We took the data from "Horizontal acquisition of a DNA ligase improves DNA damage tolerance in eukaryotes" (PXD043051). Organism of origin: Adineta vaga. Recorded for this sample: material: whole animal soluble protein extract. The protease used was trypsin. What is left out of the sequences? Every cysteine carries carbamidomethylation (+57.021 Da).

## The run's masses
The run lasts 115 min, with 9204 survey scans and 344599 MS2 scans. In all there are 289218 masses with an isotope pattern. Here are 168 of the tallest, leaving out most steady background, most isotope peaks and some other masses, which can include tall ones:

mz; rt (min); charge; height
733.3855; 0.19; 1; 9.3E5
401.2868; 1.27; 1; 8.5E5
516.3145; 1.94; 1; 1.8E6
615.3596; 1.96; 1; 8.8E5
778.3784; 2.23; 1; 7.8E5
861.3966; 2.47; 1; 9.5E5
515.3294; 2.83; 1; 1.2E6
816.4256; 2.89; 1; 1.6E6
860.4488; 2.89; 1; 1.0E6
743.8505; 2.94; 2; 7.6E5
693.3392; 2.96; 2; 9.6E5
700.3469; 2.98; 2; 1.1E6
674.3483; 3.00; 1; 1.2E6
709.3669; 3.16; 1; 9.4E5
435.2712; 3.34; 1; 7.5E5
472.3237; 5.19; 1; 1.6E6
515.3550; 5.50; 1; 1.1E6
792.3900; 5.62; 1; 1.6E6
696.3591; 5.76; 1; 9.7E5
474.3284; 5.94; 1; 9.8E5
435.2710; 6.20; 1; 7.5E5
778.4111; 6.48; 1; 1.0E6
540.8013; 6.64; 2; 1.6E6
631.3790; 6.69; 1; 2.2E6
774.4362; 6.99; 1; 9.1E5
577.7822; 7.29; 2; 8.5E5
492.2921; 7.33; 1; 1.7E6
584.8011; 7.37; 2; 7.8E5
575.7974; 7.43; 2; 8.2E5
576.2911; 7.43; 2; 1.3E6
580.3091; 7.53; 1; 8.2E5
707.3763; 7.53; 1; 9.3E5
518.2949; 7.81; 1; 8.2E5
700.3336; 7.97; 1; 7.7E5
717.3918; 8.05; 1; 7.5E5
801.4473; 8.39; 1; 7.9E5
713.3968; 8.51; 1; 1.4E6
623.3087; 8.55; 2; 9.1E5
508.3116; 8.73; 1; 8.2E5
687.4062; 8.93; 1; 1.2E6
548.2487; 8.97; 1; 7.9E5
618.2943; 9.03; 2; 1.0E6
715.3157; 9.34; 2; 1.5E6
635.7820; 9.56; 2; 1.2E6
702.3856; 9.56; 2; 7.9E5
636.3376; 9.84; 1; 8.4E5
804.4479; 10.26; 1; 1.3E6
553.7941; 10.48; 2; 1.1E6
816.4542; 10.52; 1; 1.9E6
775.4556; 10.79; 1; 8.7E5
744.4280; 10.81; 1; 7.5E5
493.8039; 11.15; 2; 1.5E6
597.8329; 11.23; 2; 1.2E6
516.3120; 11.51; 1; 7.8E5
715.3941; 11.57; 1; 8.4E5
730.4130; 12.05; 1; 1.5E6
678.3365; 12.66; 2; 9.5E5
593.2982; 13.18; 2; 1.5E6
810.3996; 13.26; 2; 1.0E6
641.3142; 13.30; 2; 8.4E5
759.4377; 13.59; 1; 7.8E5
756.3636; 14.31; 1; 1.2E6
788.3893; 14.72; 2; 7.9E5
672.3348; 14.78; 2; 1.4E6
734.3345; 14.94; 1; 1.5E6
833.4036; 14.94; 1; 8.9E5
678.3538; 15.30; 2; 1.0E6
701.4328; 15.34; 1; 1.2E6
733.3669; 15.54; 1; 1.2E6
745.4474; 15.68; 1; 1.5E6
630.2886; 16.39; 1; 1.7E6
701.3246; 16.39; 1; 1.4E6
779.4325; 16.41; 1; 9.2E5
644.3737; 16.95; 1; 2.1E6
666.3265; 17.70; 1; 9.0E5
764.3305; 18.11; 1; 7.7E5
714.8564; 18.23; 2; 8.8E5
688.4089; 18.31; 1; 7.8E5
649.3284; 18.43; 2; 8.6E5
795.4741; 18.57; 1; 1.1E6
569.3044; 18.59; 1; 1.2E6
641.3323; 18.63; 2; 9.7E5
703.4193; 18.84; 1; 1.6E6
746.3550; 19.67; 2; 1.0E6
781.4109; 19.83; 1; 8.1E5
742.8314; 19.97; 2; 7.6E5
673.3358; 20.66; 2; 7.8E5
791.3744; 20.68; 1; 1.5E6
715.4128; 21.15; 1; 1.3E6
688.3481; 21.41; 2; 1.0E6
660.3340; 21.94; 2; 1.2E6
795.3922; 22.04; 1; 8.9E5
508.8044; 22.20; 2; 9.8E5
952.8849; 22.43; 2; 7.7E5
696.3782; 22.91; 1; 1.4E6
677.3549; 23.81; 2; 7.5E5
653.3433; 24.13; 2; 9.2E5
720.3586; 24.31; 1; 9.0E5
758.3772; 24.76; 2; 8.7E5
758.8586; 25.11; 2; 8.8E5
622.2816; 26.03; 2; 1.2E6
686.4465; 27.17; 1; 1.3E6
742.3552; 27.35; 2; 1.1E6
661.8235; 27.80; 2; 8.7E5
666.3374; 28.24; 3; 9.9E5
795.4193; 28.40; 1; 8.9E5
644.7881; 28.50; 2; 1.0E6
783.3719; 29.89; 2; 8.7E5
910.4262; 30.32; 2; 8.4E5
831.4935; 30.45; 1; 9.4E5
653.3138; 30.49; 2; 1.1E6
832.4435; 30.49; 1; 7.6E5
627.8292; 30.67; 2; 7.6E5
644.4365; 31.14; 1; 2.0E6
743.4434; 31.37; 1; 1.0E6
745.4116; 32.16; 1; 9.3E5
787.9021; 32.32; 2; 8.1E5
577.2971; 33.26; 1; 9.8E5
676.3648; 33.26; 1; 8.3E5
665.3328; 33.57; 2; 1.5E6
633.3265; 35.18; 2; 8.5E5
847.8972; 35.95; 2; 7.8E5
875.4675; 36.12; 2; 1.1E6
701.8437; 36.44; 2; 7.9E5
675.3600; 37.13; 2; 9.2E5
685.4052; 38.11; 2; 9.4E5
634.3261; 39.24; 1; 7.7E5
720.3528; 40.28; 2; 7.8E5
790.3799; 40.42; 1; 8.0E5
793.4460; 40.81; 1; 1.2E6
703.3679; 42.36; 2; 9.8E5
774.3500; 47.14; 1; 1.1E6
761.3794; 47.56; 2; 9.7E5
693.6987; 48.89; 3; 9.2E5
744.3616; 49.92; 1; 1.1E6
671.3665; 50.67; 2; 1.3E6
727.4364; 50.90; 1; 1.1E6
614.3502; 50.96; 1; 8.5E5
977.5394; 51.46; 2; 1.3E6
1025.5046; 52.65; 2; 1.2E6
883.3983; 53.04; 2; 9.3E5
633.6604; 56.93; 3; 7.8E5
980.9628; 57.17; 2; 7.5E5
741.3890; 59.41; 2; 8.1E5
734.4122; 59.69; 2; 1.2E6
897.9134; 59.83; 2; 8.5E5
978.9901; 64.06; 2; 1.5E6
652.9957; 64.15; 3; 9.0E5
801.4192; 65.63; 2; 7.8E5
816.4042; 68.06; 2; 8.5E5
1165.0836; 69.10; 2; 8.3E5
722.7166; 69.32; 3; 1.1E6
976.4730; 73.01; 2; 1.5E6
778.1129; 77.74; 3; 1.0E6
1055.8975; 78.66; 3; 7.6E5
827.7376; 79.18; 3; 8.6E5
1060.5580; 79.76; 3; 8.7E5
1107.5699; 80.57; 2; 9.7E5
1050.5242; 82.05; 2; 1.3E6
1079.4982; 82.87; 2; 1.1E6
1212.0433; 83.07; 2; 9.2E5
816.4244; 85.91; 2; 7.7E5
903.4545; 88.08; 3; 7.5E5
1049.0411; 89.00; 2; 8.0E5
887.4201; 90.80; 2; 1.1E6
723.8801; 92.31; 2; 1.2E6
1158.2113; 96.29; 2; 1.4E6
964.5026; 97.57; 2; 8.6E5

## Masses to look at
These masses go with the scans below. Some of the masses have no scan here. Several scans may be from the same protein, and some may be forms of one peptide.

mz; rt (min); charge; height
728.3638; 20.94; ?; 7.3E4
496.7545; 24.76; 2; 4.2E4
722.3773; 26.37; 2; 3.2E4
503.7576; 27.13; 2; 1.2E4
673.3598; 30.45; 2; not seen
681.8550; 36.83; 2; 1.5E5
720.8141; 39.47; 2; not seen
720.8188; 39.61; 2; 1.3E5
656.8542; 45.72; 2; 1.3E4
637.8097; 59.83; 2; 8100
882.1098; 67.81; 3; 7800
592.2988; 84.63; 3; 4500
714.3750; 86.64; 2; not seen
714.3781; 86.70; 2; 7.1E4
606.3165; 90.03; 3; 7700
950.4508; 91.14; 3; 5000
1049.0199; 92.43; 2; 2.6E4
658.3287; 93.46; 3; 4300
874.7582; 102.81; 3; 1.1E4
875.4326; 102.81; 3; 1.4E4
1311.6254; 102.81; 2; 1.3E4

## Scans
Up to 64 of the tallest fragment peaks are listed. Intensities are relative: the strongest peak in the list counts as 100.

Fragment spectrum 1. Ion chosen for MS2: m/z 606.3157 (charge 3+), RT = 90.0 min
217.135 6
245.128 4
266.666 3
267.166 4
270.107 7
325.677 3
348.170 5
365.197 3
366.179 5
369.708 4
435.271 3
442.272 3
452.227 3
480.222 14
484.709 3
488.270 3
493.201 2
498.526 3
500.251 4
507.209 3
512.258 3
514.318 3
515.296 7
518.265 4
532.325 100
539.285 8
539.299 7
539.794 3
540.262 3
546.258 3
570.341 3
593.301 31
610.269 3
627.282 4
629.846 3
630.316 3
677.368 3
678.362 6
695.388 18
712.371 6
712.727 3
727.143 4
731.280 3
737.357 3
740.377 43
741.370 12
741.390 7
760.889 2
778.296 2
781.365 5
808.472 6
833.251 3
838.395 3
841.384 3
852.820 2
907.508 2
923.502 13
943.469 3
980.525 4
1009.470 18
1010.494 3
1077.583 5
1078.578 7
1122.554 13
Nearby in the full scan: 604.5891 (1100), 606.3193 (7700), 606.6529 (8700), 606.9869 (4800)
Potential peptides:
* DIHNIFPGDLYPFLR: 99%
Protein: a variant or close relative of Protein SCAI (EDS130_LOCUS1354, A0A813NEX7, Adineta ricciae)
Marked peaks: 217.135 [int. FP-CO], 245.128 [int. FP], 266.666 [y_4^2], 270.107 [int. PGD], 348.170 [b_3-H2O], 366.179 [b_3], 435.271 [y_3], 452.227 [a_4], 480.222 [b_4], 512.258 [int. HNIF], 515.296 [y_4-NH3], 532.325 [y_4], 539.285 [y_9^2], 546.258 [int. PGDLY], 593.301 [b_5], 678.362 [y_5-NH3], 695.388 [y_5], 740.377 [b_6], 808.472 [y_6], 923.502 [y_7], 980.525 [y_8], 1009.470 [b_9], 1077.583 [y_9], 1122.554 [b_10]

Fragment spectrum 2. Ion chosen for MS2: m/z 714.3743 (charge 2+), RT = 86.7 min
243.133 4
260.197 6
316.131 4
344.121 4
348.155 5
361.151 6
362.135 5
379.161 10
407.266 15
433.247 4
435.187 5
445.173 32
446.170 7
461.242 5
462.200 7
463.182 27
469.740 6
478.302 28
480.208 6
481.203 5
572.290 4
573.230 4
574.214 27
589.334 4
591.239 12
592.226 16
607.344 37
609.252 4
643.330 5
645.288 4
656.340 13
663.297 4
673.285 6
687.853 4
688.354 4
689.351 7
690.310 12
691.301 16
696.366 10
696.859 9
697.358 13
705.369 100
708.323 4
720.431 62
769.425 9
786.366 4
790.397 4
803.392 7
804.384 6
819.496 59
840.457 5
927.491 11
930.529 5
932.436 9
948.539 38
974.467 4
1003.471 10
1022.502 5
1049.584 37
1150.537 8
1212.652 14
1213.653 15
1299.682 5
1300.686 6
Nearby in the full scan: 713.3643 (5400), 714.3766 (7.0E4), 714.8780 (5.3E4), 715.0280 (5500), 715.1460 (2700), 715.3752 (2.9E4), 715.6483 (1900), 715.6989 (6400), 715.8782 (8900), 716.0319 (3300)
Potential peptides:
* QSYTQ(deam)VLEAFLK: 99%
Protein: Uncharacterized protein (IZO911_LOCUS11770, A0A813YZ45, Adineta steineri)
Marked peaks: 243.133 [int. LE], 260.197 [y_2], 348.155 [int. EAF], 361.151 [b_3-H2O], 362.135 [b_3-NH3], 379.161 [b_3], 407.266 [y_3], 461.242 [int. LEAF], 462.200 [b_4-H2O], 463.182 [b_4-NH3], 478.302 [y_4], 480.208 [b_4], 589.334 [y_5-H2O], 591.239 [b_5-H2O], 592.226 [b_5-NH3], 607.344 [y_5], 609.252 [b_5], 690.310 [b_6-H2O], 705.369 [precursor-H2O^2], 708.323 [b_6], 720.431 [y_6], 803.392 [b_7-H2O], 804.384 [b_7-NH3], 819.496 [y_7], 930.529 [y_8-H2O], 932.436 [b_8-H2O], 948.539 [y_8], 1003.471 [b_9-H2O], 1049.584 [y_9], 1150.537 [b_10-H2O], 1212.652 [y_10], 1213.653 [y_10 iso1], 1299.682 [y_11], 1300.686 [y_11 iso1]

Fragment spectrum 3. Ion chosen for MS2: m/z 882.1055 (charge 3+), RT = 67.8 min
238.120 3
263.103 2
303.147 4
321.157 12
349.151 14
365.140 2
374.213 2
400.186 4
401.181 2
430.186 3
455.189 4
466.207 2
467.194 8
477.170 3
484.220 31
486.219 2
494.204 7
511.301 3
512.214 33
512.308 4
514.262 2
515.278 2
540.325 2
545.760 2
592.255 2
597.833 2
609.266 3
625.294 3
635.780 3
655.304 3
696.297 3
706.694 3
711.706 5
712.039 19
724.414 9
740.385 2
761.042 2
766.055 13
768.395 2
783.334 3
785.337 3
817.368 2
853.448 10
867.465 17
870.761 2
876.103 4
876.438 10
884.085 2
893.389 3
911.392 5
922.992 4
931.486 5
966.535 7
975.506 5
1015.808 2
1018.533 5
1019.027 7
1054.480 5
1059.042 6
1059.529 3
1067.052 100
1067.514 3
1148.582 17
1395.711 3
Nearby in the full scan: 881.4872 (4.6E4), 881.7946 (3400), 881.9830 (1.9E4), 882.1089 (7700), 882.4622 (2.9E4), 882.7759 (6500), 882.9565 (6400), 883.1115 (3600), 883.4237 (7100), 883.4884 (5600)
Potential peptides:
* GSGFYPSSQPQLSNDLLENVQVHK: 99%
Protein: Protein SCAI (EDS130_LOCUS1354, A0A813NEX7, Adineta ricciae)
Marked peaks: 321.157 [a_4], 349.151 [b_4], 400.186 [int. PSSQ], 484.220 [a_5], 494.204 [b_5-H2O], 511.301 [y_4], 512.214 [b_5], 597.833 [y_10^2], 609.266 [b_6], 625.294 [int. PSSQPQ], 655.304 [int. PQLSND], 696.297 [b_7], 724.414 [y_6], 783.334 [b_8], 853.448 [y_7], 867.465 [y_15^2], 876.103 [precursor-H2O^3], 876.438 [precursor-NH3^3], 893.389 [b_9-H2O], 911.392 [b_9], 922.992 [y_16-NH3^2], 931.486 [y_16^2], 966.535 [y_8], 1018.533 [y_18^2], 1019.027 [y_18^2 iso1], 1067.052 [y_19^2], 1148.582 [y_20^2], 1395.711 [y_12]

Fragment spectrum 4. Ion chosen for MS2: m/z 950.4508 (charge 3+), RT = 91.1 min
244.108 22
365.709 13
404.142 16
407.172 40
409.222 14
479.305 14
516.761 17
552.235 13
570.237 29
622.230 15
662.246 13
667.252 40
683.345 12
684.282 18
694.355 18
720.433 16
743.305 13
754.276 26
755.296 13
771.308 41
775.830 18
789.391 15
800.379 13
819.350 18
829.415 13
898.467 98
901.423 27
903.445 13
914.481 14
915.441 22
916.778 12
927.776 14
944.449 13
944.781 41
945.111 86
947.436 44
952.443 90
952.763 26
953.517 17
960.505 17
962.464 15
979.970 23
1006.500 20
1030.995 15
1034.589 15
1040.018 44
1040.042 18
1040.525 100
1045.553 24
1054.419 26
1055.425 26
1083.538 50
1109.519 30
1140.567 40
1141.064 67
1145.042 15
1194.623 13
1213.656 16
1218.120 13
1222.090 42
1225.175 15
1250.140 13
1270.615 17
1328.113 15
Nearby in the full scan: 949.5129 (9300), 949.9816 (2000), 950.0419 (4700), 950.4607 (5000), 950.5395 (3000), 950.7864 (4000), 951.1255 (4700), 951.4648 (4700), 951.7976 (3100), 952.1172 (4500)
Potential peptides:
* WGYYNSPADPDRQSYTQ(deam)VLEAFLK: 75%
* WGYYNSPADPDRQ(deam)SYTQVLEAFLK: 5%
Protein: Uncharacterized protein (IZO911_LOCUS11770, A0A813YZ45, Adineta steineri), if the peptide is right
Marked peaks (best match): 244.108 [b_2], 407.172 [b_3], 552.235 [b_4-H2O], 570.237 [b_4], 667.252 [b_5-NH3], 684.282 [b_5], 720.433 [y_6], 754.276 [b_6-NH3], 771.308 [b_6], 775.830 [b_13^2], 819.350 [b_14^2], 898.467 [y_15^2], 944.449 [precursor-H2O^3], 944.781 [precursor-NH3^3], 945.111 [precursor-NH3^3 iso1], 1040.018 [y_18^2], 1040.525 [y_18^2 iso1], 1054.419 [b_9], 1055.425 [b_9 iso1], 1083.538 [y_19^2], 1140.567 [y_20^2], 1141.064 [y_20^2 iso1], 1194.623 [y_10-H2O], 1222.090 [y_21^2]

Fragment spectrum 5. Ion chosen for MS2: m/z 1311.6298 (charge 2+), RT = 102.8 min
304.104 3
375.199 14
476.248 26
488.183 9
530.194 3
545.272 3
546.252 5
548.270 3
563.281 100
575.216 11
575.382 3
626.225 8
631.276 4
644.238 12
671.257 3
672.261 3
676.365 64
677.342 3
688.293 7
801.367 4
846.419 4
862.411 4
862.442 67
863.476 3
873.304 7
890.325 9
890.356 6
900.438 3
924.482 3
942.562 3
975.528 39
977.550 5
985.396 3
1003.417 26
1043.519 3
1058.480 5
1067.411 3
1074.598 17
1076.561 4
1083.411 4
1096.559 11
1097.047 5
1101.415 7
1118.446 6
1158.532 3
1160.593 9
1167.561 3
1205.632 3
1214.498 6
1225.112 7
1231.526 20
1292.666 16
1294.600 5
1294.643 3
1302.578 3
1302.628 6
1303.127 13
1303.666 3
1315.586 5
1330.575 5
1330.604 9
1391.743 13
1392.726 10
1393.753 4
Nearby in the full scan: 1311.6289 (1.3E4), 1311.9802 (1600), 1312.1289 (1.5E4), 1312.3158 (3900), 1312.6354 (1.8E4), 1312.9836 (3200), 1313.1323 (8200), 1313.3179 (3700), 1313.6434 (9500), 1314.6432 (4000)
Potential peptides:
* (ac)-MEQGSSNNLEVVSMVIWLSTGNGK: 99%
Protein: Uncharacterized protein (IZO911_LOCUS11770, A0A813YZ45, Adineta steineri)
Marked peaks: 375.199 [y_4], 476.248 [y_5], 488.183 [b_4], 545.272 [y_6-H2O], 546.252 [y_6-NH3], 563.281 [y_6], 575.216 [b_5], 644.238 [b_6-H2O], 676.365 [y_7], 862.442 [y_8], 873.304 [b_8-NH3], 890.325 [b_8], 975.528 [y_9], 985.396 [b_9-H2O], 1003.417 [b_9], 1074.598 [y_10], 1096.559 [y_21^2], 1160.593 [y_22^2], 1205.632 [y_11], 1214.498 [b_11-NH3], 1225.112 [y_23^2], 1231.526 [b_11], 1292.666 [y_12], 1302.628 [precursor-H2O^2], 1303.127 [precursor-NH3^2], 1330.604 [b_12], 1391.743 [y_13]

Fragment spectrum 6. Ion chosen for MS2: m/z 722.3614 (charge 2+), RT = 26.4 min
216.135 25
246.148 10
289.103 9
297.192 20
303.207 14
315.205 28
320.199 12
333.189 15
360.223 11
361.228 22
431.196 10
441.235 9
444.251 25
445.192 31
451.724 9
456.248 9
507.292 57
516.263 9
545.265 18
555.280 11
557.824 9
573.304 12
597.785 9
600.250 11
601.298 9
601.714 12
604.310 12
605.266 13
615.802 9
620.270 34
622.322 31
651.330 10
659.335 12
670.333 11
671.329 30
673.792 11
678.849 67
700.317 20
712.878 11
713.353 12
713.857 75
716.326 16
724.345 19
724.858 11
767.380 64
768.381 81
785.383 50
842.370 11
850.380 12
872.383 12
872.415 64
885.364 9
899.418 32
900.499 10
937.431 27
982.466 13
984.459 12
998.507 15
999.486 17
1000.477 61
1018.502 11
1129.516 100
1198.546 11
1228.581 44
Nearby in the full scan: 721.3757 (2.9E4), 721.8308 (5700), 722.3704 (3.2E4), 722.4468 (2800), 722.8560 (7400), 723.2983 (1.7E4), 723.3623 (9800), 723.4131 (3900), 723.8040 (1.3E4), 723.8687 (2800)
Potential peptides:
* SKVEQSYDFGGVK: 99%
Protein: Protein SCAI (EDS130_LOCUS1354, A0A813NEX7, Adineta ricciae)
Marked peaks: 216.135 [b_2], 297.192 [b_3-H2O], 303.207 [y_3], 315.205 [b_3], 360.223 [y_4], 444.251 [b_4], 507.292 [y_5], 555.280 [b_5-NH3], 604.310 [y_6-H2O], 622.322 [y_6], 659.335 [b_6], 670.333 [y_12-NH3^2], 678.849 [y_12^2], 713.353 [precursor-H2O^2], 713.857 [precursor-NH3^2], 767.380 [y_7-H2O], 785.383 [y_7], 872.415 [y_8], 937.431 [b_8], 982.466 [y_9-H2O], 1000.477 [y_9], 1129.516 [y_10], 1198.546 [b_11], 1228.581 [y_11]

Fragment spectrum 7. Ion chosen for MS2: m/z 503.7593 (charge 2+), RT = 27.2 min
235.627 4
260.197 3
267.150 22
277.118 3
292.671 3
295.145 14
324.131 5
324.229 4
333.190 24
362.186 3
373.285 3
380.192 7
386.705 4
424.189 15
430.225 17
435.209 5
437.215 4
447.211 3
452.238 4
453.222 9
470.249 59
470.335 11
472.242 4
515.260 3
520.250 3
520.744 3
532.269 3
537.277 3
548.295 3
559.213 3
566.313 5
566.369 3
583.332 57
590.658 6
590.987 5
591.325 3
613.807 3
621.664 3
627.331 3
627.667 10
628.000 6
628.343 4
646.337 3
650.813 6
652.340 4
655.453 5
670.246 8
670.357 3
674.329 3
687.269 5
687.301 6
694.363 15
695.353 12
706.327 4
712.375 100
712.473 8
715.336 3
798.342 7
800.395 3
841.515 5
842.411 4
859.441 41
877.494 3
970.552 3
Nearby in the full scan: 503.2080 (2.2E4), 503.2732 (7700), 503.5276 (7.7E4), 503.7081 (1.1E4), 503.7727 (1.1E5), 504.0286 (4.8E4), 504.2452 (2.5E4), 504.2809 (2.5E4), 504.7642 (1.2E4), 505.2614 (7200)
Potential peptides:
* FFELHGSR(me): 85%
Protein: Uncharacterized protein (IZO911_LOCUS11770, A0A813YZ45, Adineta steineri)
Marked peaks: 235.627 [y_4^2], 267.150 [a_2], 277.118 [int. FE], 295.145 [b_2], 333.190 [y_3], 362.186 [int. ELH-H2O], 380.192 [int. ELH], 424.189 [b_3], 430.225 [y_7^2], 437.215 [int. ELHG], 452.238 [y_4-H2O], 453.222 [y_4-NH3], 470.249 [y_4], 537.277 [b_4], 566.313 [y_5-NH3], 583.332 [y_5], 646.337 [a_5], 674.329 [b_5], 694.363 [y_6-H2O], 695.353 [y_6-NH3], 712.375 [y_6], 842.411 [y_7-NH3], 859.441 [y_7]

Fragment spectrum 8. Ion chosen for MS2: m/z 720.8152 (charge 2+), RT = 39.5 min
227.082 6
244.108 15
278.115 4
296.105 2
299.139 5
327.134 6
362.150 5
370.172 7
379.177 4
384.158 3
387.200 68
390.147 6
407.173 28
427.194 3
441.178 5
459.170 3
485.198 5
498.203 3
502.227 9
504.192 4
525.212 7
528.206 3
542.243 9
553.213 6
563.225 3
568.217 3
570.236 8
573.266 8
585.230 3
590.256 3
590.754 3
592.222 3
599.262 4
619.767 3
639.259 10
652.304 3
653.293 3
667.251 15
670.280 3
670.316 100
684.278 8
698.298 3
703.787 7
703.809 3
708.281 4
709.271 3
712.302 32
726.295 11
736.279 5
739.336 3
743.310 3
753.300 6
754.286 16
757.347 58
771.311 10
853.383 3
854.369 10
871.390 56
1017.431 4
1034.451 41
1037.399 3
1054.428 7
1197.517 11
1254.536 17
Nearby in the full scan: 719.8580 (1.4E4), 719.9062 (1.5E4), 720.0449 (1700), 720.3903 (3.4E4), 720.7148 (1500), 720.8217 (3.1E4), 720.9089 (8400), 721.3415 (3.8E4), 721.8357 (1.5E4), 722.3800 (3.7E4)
Potential peptides:
* WGYYNSPADPDR: 99%
Protein: Uncharacterized protein (IZO911_LOCUS11770, A0A813YZ45, Adineta steineri)
Marked peaks: 244.108 [b_2], 278.115 [int. YN], 299.139 [int. YY-CO], 327.134 [int. YY], 370.172 [y_3-NH3], 379.177 [y_7^2], 384.158 [int. GYY], 387.200 [y_3], 407.173 [b_3], 427.194 [y_8-H2O^2], 441.178 [int. YYN], 485.198 [y_4-NH3], 502.227 [y_4], 528.206 [int. YYNS], 542.243 [a_4], 570.236 [b_4], 573.266 [y_5], 590.256 [y_10-H2O^2], 590.754 [y_10-NH3^2], 599.262 [y_10^2], 652.304 [y_6-H2O], 653.293 [y_6-NH3], 667.251 [b_5-NH3], 670.316 [y_6], 684.278 [b_5], 712.302 [precursor-NH3^2], 739.336 [y_7-H2O], 743.310 [a_6], 753.300 [b_6-H2O], 754.286 [b_6-NH3], 757.347 [y_7], 771.311 [b_6], 853.383 [y_8-H2O], 854.369 [y_8-NH3], 871.390 [y_8], 1017.431 [y_9-NH3], 1034.451 [y_9], 1037.399 [b_9-NH3], 1054.428 [b_9], 1197.517 [y_10], 1254.536 [y_11]

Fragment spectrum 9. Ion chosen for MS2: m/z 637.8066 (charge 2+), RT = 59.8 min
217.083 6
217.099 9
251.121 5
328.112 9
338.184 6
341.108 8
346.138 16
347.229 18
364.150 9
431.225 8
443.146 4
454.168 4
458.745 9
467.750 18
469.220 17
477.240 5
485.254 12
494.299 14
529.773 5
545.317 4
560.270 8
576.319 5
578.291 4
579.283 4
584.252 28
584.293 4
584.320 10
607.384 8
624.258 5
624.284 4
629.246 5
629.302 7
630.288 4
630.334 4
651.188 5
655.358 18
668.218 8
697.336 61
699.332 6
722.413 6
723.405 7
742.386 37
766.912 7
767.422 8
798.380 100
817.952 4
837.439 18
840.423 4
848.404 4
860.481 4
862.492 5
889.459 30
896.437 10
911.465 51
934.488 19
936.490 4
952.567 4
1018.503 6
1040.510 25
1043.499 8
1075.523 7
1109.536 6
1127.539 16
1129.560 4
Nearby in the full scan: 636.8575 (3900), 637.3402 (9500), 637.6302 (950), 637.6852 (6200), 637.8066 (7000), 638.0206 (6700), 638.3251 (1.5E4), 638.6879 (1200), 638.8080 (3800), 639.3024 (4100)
Potential peptides:
* FSELTIDMYR: 50%
* FSELTLDMYR: 50%
Protein: Protein SCAI (EDS130_LOCUS1354, A0A813NEX7, Adineta ricciae)
Marked peaks (best match): 217.083 [int. SE], 217.099 [b_2-H2O], 338.184 [y_2], 346.138 [b_3-H2O], 364.150 [b_3], 469.220 [y_3], 477.240 [b_4], 560.270 [b_5-H2O], 578.291 [b_5], 584.252 [y_4], 629.302 [precursor-NH3^2], 697.336 [y_5], 798.380 [y_6], 911.465 [y_7], 1040.510 [y_8], 1109.536 [y_9-H2O], 1127.539 [y_9]

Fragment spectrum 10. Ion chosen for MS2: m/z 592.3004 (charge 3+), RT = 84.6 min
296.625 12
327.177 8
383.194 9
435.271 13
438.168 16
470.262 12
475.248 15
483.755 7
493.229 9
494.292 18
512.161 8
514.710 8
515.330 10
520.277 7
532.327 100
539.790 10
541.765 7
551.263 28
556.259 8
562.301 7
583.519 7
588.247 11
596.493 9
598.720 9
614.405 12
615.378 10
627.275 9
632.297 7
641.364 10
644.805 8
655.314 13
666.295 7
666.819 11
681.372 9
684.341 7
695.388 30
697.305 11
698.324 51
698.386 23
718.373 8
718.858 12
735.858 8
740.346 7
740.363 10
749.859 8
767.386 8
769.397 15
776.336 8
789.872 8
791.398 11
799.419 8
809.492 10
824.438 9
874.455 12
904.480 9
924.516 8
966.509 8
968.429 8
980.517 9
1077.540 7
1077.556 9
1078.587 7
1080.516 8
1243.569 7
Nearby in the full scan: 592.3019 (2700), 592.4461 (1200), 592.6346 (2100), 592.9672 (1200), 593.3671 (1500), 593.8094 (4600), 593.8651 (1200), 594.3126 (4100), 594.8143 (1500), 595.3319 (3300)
Potential peptides:
* DAHNIFPGDLYPFLR: 99%
Protein: Protein SCAI (EDS130_LOCUS1354, A0A813NEX7, Adineta ricciae)
Marked peaks: 383.194 [int. PGDL], 435.271 [y_3], 438.168 [b_4], 532.327 [y_4], 551.263 [b_5], 695.388 [y_5], 698.324 [b_6], 980.517 [y_8], 1077.556 [y_9], 1080.516 [b_10], 1243.569 [b_11]

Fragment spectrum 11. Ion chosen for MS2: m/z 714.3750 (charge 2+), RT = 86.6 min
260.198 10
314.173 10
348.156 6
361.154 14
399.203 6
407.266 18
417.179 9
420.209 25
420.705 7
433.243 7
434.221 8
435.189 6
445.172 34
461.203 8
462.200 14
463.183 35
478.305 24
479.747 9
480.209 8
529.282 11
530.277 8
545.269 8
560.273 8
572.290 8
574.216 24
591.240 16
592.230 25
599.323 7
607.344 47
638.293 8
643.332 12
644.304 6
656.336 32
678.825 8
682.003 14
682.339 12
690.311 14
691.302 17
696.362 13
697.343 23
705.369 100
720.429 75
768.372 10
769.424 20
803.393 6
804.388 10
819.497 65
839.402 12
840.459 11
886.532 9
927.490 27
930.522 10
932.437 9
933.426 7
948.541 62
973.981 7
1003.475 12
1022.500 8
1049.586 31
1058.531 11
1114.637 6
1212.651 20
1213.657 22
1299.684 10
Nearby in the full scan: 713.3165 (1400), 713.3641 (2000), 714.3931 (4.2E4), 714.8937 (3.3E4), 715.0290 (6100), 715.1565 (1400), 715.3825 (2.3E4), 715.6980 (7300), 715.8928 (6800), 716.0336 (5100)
Same precursor as scan 2 and at about the same time. Shared peaks include scan 2's y_4, y_5, y_6, y_7, y_8, y_9, y_10 and y_11.
Potential peptides:
* QSYTQ(deam)VLEAFLK: 99%
Protein: Uncharacterized protein (IZO911_LOCUS11770, A0A813YZ45, Adineta steineri)
Marked peaks: 260.198 [y_2], 314.173 [int. LEA], 348.156 [int. EAF], 361.154 [b_3-H2O], 407.266 [y_3], 462.200 [b_4-H2O], 463.183 [b_4-NH3], 478.305 [y_4], 480.209 [b_4], 591.240 [b_5-H2O], 592.230 [b_5-NH3], 607.344 [y_5], 690.311 [b_6-H2O], 705.369 [precursor-H2O^2], 720.429 [y_6], 803.393 [b_7-H2O], 819.497 [y_7], 930.522 [y_8-H2O], 932.437 [b_8-H2O], 933.426 [b_8-NH3], 948.541 [y_8], 1003.475 [b_9-H2O], 1049.586 [y_9], 1212.651 [y_10], 1213.657 [y_10 iso1], 1299.684 [y_11]

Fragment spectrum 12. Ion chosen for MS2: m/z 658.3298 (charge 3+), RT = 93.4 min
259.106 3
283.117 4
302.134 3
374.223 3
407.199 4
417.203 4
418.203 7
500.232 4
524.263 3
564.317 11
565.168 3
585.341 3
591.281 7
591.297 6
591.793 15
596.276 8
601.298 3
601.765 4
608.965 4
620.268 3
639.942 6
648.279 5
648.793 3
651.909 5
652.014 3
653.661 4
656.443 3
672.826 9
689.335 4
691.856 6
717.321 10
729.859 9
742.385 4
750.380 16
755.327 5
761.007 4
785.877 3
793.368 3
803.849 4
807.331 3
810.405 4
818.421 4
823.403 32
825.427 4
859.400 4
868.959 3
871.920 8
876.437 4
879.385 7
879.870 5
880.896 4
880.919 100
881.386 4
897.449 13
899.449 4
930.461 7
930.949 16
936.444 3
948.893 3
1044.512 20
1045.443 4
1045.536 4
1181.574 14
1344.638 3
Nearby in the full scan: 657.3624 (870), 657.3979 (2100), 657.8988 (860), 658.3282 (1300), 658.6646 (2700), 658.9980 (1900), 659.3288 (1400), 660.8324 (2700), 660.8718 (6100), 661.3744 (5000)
Potential peptides:
* LVDSTIYHFFADEFLR: 99%
Protein: Protein SCAI (EDS130_LOCUS1354, A0A813NEX7, Adineta ricciae)
Marked peaks: 302.134 [int. VDS], 564.317 [y_4], 591.297 [y_9^2], 672.826 [y_10^2], 750.380 [y_6], 823.403 [y_13^2], 871.920 [y_14-H2O^2], 880.919 [y_14^2], 897.449 [y_7], 930.461 [y_15^2], 1044.512 [y_8], 1181.574 [y_9], 1344.638 [y_10]

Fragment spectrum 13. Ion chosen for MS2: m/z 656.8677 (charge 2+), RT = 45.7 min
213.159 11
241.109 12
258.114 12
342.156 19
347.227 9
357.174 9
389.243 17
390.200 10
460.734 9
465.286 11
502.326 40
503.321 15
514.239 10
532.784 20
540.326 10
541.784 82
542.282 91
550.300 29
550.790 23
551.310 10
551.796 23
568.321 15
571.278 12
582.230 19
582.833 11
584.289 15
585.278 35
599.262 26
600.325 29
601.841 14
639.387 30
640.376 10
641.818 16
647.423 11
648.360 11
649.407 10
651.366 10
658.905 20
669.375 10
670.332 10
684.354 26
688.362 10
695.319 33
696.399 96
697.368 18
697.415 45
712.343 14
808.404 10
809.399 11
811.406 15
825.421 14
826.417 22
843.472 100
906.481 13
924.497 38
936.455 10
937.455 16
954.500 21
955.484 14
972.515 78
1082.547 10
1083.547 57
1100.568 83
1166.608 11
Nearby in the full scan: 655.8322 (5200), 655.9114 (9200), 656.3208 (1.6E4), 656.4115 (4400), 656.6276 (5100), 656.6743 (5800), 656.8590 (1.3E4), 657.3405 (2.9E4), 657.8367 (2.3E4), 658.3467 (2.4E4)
Potential peptides:
* IVQEFGHLLEK: 99%
Protein: a variant or close relative of Protein SCAI (EDS130_LOCUS1354, A0A813NEX7, Adineta ricciae)
Marked peaks: 213.159 [b_2], 342.156 [int. FGH], 357.174 [int. VQE], 389.243 [y_3], 502.326 [y_4], 541.784 [y_9-H2O^2], 542.282 [y_9-NH3^2], 550.790 [y_9^2], 600.325 [y_10^2], 639.387 [y_5], 648.360 [precursor-NH3^2], 696.399 [y_6], 811.406 [b_7], 843.472 [y_7], 906.481 [b_8-H2O], 924.497 [b_8], 954.500 [y_8-H2O], 955.484 [y_8-NH3], 972.515 [y_8], 1082.547 [y_9-H2O], 1083.547 [y_9-NH3], 1100.568 [y_9], 1166.608 [b_10]

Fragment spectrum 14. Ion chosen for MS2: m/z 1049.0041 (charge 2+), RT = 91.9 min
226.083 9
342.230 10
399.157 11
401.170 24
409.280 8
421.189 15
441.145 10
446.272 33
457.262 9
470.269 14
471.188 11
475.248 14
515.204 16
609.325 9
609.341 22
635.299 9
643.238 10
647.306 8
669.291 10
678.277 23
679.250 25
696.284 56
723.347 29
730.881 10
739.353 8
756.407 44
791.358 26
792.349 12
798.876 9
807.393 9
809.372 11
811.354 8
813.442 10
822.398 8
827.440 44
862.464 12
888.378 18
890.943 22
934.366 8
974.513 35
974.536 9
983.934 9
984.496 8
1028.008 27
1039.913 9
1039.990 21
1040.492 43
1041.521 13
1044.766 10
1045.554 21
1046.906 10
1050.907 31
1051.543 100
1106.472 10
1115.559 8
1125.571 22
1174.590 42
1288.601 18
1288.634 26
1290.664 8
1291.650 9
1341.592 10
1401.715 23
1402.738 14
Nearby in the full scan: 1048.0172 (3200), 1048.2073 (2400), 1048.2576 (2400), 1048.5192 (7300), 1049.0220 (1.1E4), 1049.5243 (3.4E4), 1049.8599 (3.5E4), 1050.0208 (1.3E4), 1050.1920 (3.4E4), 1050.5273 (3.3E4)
Potential peptides:
* TSETNYLNEAFAFYSAIR: 99%
Protein: Protein SCAI (EDS130_LOCUS1354, A0A813NEX7, Adineta ricciae)
Marked peaks: 401.170 [b_4-H2O], 446.272 [y_4], 515.204 [b_5-H2O], 609.341 [y_5], 678.277 [b_6-H2O], 679.250 [b_6-NH3], 696.284 [b_6], 756.407 [y_6], 791.358 [b_7-H2O], 792.349 [b_7-NH3], 809.372 [b_7], 827.440 [y_7], 974.513 [y_8], 1039.990 [precursor-H2O^2], 1040.492 [precursor-NH3^2], 1045.554 [y_9], 1106.472 [b_10-NH3], 1174.590 [y_10], 1288.634 [y_11], 1341.592 [b_12], 1401.715 [y_12]

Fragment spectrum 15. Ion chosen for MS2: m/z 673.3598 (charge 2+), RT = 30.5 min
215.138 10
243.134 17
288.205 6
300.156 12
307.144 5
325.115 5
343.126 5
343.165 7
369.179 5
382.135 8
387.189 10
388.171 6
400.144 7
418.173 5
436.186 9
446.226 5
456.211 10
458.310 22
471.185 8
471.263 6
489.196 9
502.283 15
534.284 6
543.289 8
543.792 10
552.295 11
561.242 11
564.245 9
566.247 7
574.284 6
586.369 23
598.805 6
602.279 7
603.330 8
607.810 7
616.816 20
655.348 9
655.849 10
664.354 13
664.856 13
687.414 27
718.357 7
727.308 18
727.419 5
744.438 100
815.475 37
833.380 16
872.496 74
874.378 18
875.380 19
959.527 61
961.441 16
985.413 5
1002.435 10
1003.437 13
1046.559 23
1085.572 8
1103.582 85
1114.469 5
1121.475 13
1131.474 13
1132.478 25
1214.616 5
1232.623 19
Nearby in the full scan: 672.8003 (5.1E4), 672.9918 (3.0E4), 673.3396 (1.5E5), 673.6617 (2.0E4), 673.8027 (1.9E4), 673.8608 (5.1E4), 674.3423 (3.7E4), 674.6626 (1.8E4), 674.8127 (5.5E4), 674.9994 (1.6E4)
Potential peptides:
* IEGSSGAGTQGLLR: 99%
Protein: Uncharacterized protein (IZO911_LOCUS11770, A0A813YZ45, Adineta steineri)
Marked peaks: 215.138 [a_2], 243.134 [b_2], 288.205 [y_2], 300.156 [b_3], 369.179 [b_4-H2O], 387.189 [b_4], 456.211 [b_5-H2O], 458.310 [y_4], 471.263 [y_10-H2O^2], 543.289 [y_12-H2O^2], 543.792 [y_12-H2O^2 iso1], 552.295 [y_12^2], 574.284 [a_7], 586.369 [y_5], 602.279 [b_7], 607.810 [y_13-H2O^2], 616.816 [y_13^2], 664.354 [precursor-H2O^2], 664.856 [precursor-H2O^2 iso1], 687.414 [y_6], 744.438 [y_7], 815.475 [y_8], 872.496 [y_9], 959.527 [y_10], 1046.559 [y_11], 1085.572 [y_12-H2O], 1103.582 [y_12], 1214.616 [y_13-H2O], 1232.623 [y_13]
Likely co-fragmented peptide: NVEQFYQECK [z=2] - 307.144 [y_2], 436.186 [y_3], 564.245 [y_4], 727.308 [y_5], 874.378 [y_6], 1002.435 [y_7], 1131.474 [y_8]

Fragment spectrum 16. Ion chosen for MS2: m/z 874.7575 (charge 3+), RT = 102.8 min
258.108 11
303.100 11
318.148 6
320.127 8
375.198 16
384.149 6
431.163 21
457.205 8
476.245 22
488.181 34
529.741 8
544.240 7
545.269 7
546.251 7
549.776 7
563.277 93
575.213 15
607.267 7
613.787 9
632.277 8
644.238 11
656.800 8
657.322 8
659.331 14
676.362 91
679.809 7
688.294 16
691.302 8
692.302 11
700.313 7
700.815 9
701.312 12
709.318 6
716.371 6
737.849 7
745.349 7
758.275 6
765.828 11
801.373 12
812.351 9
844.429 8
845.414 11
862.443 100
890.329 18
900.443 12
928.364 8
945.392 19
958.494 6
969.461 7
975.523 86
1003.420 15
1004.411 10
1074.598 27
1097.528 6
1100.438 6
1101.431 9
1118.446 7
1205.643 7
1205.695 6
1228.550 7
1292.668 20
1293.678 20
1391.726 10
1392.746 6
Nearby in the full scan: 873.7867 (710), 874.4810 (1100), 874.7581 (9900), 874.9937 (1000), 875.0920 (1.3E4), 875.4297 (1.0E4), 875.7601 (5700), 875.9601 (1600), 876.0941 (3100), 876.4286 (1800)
Same neutral mass as scan 5, in a different charge state and at about the same time. Recurring here: scan 5's y_6, y_7, y_8, y_9, y_10, y_11, y_12 and y_13.
Potential peptides:
* (ac)-MEQGSSNNLEVVSMVIWLSTGNGK: 99%
Protein: Uncharacterized protein (IZO911_LOCUS11770, A0A813YZ45, Adineta steineri)
Marked peaks: 258.108 [int. EQ], 303.100 [b_2], 318.148 [int. VSM], 375.198 [y_4], 431.163 [b_3], 476.245 [y_5], 488.181 [b_4], 545.269 [y_6-H2O], 546.251 [y_6-NH3], 563.277 [y_6], 575.213 [b_5], 644.238 [b_6-H2O], 659.331 [y_7-NH3], 676.362 [y_7], 758.275 [b_7-H2O], 844.429 [y_8-H2O], 845.414 [y_8-NH3], 862.443 [y_8], 890.329 [b_8], 958.494 [y_9-NH3], 975.523 [y_9], 1003.420 [b_9], 1074.598 [y_10], 1205.643 [y_11], 1292.668 [y_12], 1293.678 [y_12 iso1], 1391.726 [y_13]

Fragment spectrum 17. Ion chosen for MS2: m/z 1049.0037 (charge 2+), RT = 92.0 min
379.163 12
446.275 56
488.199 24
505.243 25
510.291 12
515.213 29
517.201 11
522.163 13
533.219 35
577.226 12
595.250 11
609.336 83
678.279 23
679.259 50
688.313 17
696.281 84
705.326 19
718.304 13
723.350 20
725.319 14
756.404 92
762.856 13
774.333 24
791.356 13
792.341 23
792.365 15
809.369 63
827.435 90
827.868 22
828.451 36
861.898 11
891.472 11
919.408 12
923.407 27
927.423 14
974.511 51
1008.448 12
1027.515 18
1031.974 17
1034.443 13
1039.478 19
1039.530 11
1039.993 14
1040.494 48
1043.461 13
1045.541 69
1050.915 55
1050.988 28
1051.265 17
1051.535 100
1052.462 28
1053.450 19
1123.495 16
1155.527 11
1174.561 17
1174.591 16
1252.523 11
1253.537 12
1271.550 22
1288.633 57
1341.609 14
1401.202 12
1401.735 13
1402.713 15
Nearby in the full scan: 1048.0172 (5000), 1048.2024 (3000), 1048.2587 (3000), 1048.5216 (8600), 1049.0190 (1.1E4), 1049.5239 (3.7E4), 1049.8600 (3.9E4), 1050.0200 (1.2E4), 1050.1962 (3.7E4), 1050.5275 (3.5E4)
Same precursor as scan 14 and at about the same time. The peaks in common include that scan's y_5, y_6, y_7, y_8, y_9, y_10, y_11 and y_12.
Potential peptides:
* TSETNYLNEAFAFYSAIR: 99%
Protein: Protein SCAI (EDS130_LOCUS1354, A0A813NEX7, Adineta ricciae)
Marked peaks: 379.163 [int. TNY], 446.275 [y_4], 505.243 [int. NYLN], 515.213 [b_5-H2O], 533.219 [b_5], 609.336 [y_5], 678.279 [b_6-H2O], 679.259 [b_6-NH3], 696.281 [b_6], 756.404 [y_6], 791.356 [b_7-H2O], 792.341 [b_7-NH3], 809.369 [b_7], 827.435 [y_7], 923.407 [b_8], 974.511 [y_8], 1034.443 [b_9-H2O], 1039.993 [precursor-H2O^2], 1040.494 [precursor-NH3^2], 1045.541 [y_9], 1052.462 [b_9], 1123.495 [b_10], 1174.591 [y_10], 1253.537 [b_11-NH3], 1288.633 [y_11], 1341.609 [b_12], 1401.735 [y_12]

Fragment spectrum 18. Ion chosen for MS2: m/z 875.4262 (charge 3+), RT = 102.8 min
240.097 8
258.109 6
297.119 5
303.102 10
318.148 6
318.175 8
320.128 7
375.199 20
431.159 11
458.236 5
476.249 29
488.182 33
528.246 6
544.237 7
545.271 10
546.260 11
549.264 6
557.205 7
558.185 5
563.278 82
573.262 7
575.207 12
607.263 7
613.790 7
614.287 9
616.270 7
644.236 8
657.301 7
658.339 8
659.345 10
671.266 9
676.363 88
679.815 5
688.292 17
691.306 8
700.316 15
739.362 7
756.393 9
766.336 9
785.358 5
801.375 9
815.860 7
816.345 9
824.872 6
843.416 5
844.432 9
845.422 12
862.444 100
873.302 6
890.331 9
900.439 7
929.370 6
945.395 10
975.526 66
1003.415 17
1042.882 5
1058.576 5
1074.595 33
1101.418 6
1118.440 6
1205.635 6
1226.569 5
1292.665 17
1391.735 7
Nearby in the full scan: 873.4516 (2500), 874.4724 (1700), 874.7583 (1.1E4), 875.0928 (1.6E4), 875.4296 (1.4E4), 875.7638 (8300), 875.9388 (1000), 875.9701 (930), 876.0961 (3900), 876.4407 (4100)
Potential peptides:
* MEQTTSNNLDVVSMVIWLSTGNGK: 90%
Protein: a variant or close relative of Uncharacterized protein (IZO911_LOCUS11770, A0A813YZ45, Adineta steineri)
Marked peaks: 240.097 [int. EQ-H2O], 258.109 [int. EQ], 318.148 [int. VSM], 318.175 [y_3], 375.199 [y_4], 458.236 [y_5-H2O], 476.249 [y_5], 545.271 [y_6-H2O], 563.278 [y_6], 676.363 [y_7], 844.432 [y_8-H2O], 845.422 [y_8-NH3], 862.444 [y_8], 975.526 [y_9], 1074.595 [y_10], 1205.635 [y_11], 1292.665 [y_12], 1391.735 [y_13]

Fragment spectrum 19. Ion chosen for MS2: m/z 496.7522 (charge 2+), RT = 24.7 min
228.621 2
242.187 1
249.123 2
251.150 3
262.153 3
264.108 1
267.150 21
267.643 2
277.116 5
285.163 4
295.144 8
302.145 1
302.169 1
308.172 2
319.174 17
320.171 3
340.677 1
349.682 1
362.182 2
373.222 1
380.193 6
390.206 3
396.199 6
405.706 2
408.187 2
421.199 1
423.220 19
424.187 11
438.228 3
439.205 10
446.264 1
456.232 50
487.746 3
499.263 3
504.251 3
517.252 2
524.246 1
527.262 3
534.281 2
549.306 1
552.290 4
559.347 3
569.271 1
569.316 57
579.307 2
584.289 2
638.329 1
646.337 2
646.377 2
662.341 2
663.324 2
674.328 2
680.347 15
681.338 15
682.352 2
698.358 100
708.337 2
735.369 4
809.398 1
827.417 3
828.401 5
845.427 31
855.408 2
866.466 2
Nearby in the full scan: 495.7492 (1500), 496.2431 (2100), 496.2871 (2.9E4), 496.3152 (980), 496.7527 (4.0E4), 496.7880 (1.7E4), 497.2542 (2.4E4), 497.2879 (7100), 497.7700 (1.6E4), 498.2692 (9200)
Against scan 7, this peptide measures about 14.01 Da lighter. Shared peaks include scan 7's b_2, b_3 and b_5. Shifted by that mass, divided by the ion's charge: that scan's y_3 to 319.174, y_4 to 456.232, y_4^2 to 228.621, y_5 to 569.316, y_6 to 698.358.
Potential peptides:
* FFELHGSR: 99%
Protein: Uncharacterized protein (IZO911_LOCUS11770, A0A813YZ45, Adineta steineri)
Marked peaks: 228.621 [y_4^2], 249.123 [int. FE-CO], 251.150 [int. LH], 262.153 [y_2], 267.150 [a_2], 277.116 [int. FE], 285.163 [y_5^2], 295.144 [b_2], 302.145 [y_3-NH3], 308.172 [int. LHG], 319.174 [y_3], 340.677 [y_6-H2O^2], 349.682 [y_6^2], 362.182 [int. ELH-H2O], 380.193 [int. ELH], 390.206 [int. FEL], 396.199 [a_3], 423.220 [y_7^2], 424.187 [b_3], 438.228 [y_4-H2O], 439.205 [y_4-NH3], 456.232 [y_4], 487.746 [precursor-H2O^2], 527.262 [int. FELH], 552.290 [y_5-NH3], 569.316 [y_5], 646.337 [a_5], 674.328 [b_5], 680.347 [y_6-H2O], 681.338 [y_6-NH3], 698.358 [y_6], 827.417 [y_7-H2O], 828.401 [y_7-NH3], 845.427 [y_7]

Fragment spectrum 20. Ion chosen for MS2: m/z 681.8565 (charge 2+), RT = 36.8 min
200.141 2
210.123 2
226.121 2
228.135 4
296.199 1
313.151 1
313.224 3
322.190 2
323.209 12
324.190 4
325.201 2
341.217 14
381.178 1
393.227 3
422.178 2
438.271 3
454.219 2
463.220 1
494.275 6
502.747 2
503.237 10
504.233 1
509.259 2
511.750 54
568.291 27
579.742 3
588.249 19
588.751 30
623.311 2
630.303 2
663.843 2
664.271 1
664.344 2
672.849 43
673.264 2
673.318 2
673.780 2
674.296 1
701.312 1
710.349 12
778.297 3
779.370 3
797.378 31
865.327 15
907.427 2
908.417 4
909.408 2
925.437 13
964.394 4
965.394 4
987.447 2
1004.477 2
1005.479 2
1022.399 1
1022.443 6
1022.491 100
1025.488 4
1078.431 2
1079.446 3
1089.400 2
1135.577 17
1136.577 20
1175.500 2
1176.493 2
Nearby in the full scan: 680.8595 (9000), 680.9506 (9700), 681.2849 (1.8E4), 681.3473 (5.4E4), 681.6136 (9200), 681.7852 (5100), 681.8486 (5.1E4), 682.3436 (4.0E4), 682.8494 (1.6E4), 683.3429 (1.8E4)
Potential peptides:
* QVLPQSSETAFR: 99%
Protein: Uncharacterized protein (IZO911_LOCUS11770, A0A813YZ45, Adineta steineri)
Marked peaks: 200.141 [a_2], 210.123 [b_2-H2O], 226.121 [int. PQ], 228.135 [b_2], 313.151 [int. PQS], 313.224 [a_3], 322.190 [y_2], 323.209 [b_3-H2O], 324.190 [b_3-NH3], 341.217 [b_3], 393.227 [y_3], 438.271 [b_4], 454.219 [y_8-H2O^2], 463.220 [y_8^2], 494.275 [y_4], 502.747 [y_9-H2O^2], 503.237 [y_9-NH3^2], 511.750 [y_9^2], 568.291 [y_10^2], 623.311 [y_5], 672.849 [precursor-H2O^2], 710.349 [y_6], 779.370 [y_7-H2O], 797.378 [y_7], 907.427 [y_8-H2O], 908.417 [y_8-NH3], 925.437 [y_8], 1004.477 [y_9-H2O], 1005.479 [y_9-NH3], 1022.491 [y_9], 1135.577 [y_10], 1136.577 [y_10 iso1]

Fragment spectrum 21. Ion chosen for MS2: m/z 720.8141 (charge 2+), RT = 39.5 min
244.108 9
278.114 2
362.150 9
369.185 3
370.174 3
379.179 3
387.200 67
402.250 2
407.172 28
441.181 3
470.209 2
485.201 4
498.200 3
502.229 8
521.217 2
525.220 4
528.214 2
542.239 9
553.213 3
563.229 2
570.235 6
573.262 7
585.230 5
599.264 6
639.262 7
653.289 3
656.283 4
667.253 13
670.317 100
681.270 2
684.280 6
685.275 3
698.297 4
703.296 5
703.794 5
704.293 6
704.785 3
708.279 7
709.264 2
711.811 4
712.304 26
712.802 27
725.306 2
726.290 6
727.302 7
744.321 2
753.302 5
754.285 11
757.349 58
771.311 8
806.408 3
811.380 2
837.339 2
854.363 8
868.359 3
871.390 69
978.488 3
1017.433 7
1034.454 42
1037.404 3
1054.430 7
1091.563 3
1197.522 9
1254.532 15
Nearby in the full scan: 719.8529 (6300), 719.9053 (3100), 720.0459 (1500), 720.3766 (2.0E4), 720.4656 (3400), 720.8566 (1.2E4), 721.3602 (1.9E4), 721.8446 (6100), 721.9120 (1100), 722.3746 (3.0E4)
The same precursor as scan 8 and at about the same time. Recurring here: scan 8's y_6, y_7, y_7^2, y_8, y_9, y_10, y_10^2 and y_11.
Potential peptides:
* WGYYNSPADPDR: 99%
Protein: Uncharacterized protein (IZO911_LOCUS11770, A0A813YZ45, Adineta steineri)
Marked peaks: 244.108 [b_2], 278.114 [int. YN], 369.185 [y_3-H2O], 370.174 [y_3-NH3], 379.179 [y_7^2], 387.200 [y_3], 407.172 [b_3], 441.181 [int. YYN], 485.201 [y_4-NH3], 498.200 [int. GYYN], 502.229 [y_4], 542.239 [a_4], 570.235 [b_4], 573.262 [y_5], 599.264 [y_10^2], 653.289 [y_6-NH3], 656.283 [a_5], 667.253 [b_5-NH3], 670.317 [y_6], 684.280 [b_5], 711.811 [precursor-H2O^2], 712.304 [precursor-NH3^2], 712.802 [precursor-NH3^2 iso1], 753.302 [b_6-H2O], 754.285 [b_6-NH3], 757.349 [y_7], 771.311 [b_6], 854.363 [y_8-NH3], 868.359 [b_7], 871.390 [y_8], 1017.433 [y_9-NH3], 1034.454 [y_9], 1037.404 [b_9-NH3], 1054.430 [b_9], 1197.522 [y_10], 1254.532 [y_11]

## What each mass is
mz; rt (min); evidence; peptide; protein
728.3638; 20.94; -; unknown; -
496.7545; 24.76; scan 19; FFELHGSR; Uncharacterized protein (A0A813YZ45)
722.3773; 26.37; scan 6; SKVEQSYDFGGVK; Protein SCAI (A0A813NEX7)
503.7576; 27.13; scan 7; FFELHGSR(me); Uncharacterized protein (A0A813YZ45)
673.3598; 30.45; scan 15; IEGSSGAGTQGLLR; Uncharacterized protein (A0A813YZ45)
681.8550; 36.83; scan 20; QVLPQSSETAFR; Uncharacterized protein (A0A813YZ45)
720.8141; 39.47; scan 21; WGYYNSPADPDR; Uncharacterized protein (A0A813YZ45)
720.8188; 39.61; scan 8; WGYYNSPADPDR; Uncharacterized protein (A0A813YZ45)
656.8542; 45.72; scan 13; IVQEFGHLLEK; a variant or close relative of Protein SCAI (A0A813NEX7)
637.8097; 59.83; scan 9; FSELTIDMYR (I or L uncertain); Protein SCAI (A0A813NEX7)
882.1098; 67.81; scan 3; GSGFYPSSQPQLSNDLLENVQVHK; Protein SCAI (A0A813NEX7)
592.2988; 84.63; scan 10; DAHNIFPGDLYPFLR; Protein SCAI (A0A813NEX7)
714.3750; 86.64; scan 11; QSYTQ(deam)VLEAFLK; Uncharacterized protein (A0A813YZ45)
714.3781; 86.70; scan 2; QSYTQ(deam)VLEAFLK; Uncharacterized protein (A0A813YZ45)
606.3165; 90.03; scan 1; DIHNIFPGDLYPFLR; a variant or close relative of Protein SCAI (A0A813NEX7)
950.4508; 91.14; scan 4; WGYYNSPADPDRQSYTQ(deam)VLEAFLK (uncertain); Uncharacterized protein (A0A813YZ45), if the peptide is right
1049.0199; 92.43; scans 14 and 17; TSETNYLNEAFAFYSAIR; Protein SCAI (A0A813NEX7)
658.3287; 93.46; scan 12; LVDSTIYHFFADEFLR; Protein SCAI (A0A813NEX7)
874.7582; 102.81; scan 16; (ac)-MEQGSSNNLEVVSMVIWLSTGNGK; Uncharacterized protein (A0A813YZ45)
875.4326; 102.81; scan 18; MEQTTSNNLDVVSMVIWLSTGNGK; a variant or close relative of Uncharacterized protein (A0A813YZ45)
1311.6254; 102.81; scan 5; (ac)-MEQGSSNNLEVVSMVIWLSTGNGK; Uncharacterized protein (A0A813YZ45)

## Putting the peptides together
- Scans 1, 3, 6, 9, 10, 12, 13, 14 and 17: 8 peptides of Protein SCAI (EDS130_LOCUS1354, A0A813NEX7, Adineta ricciae) or of its close relatives.
- Scans 2, 5, 7, 8, 11, 15, 16, 18, 19, 20 and 21: 7 peptides of Uncharacterized protein (IZO911_LOCUS11770, A0A813YZ45, Adineta steineri) or of its close relatives. Scan 4 may belong here too.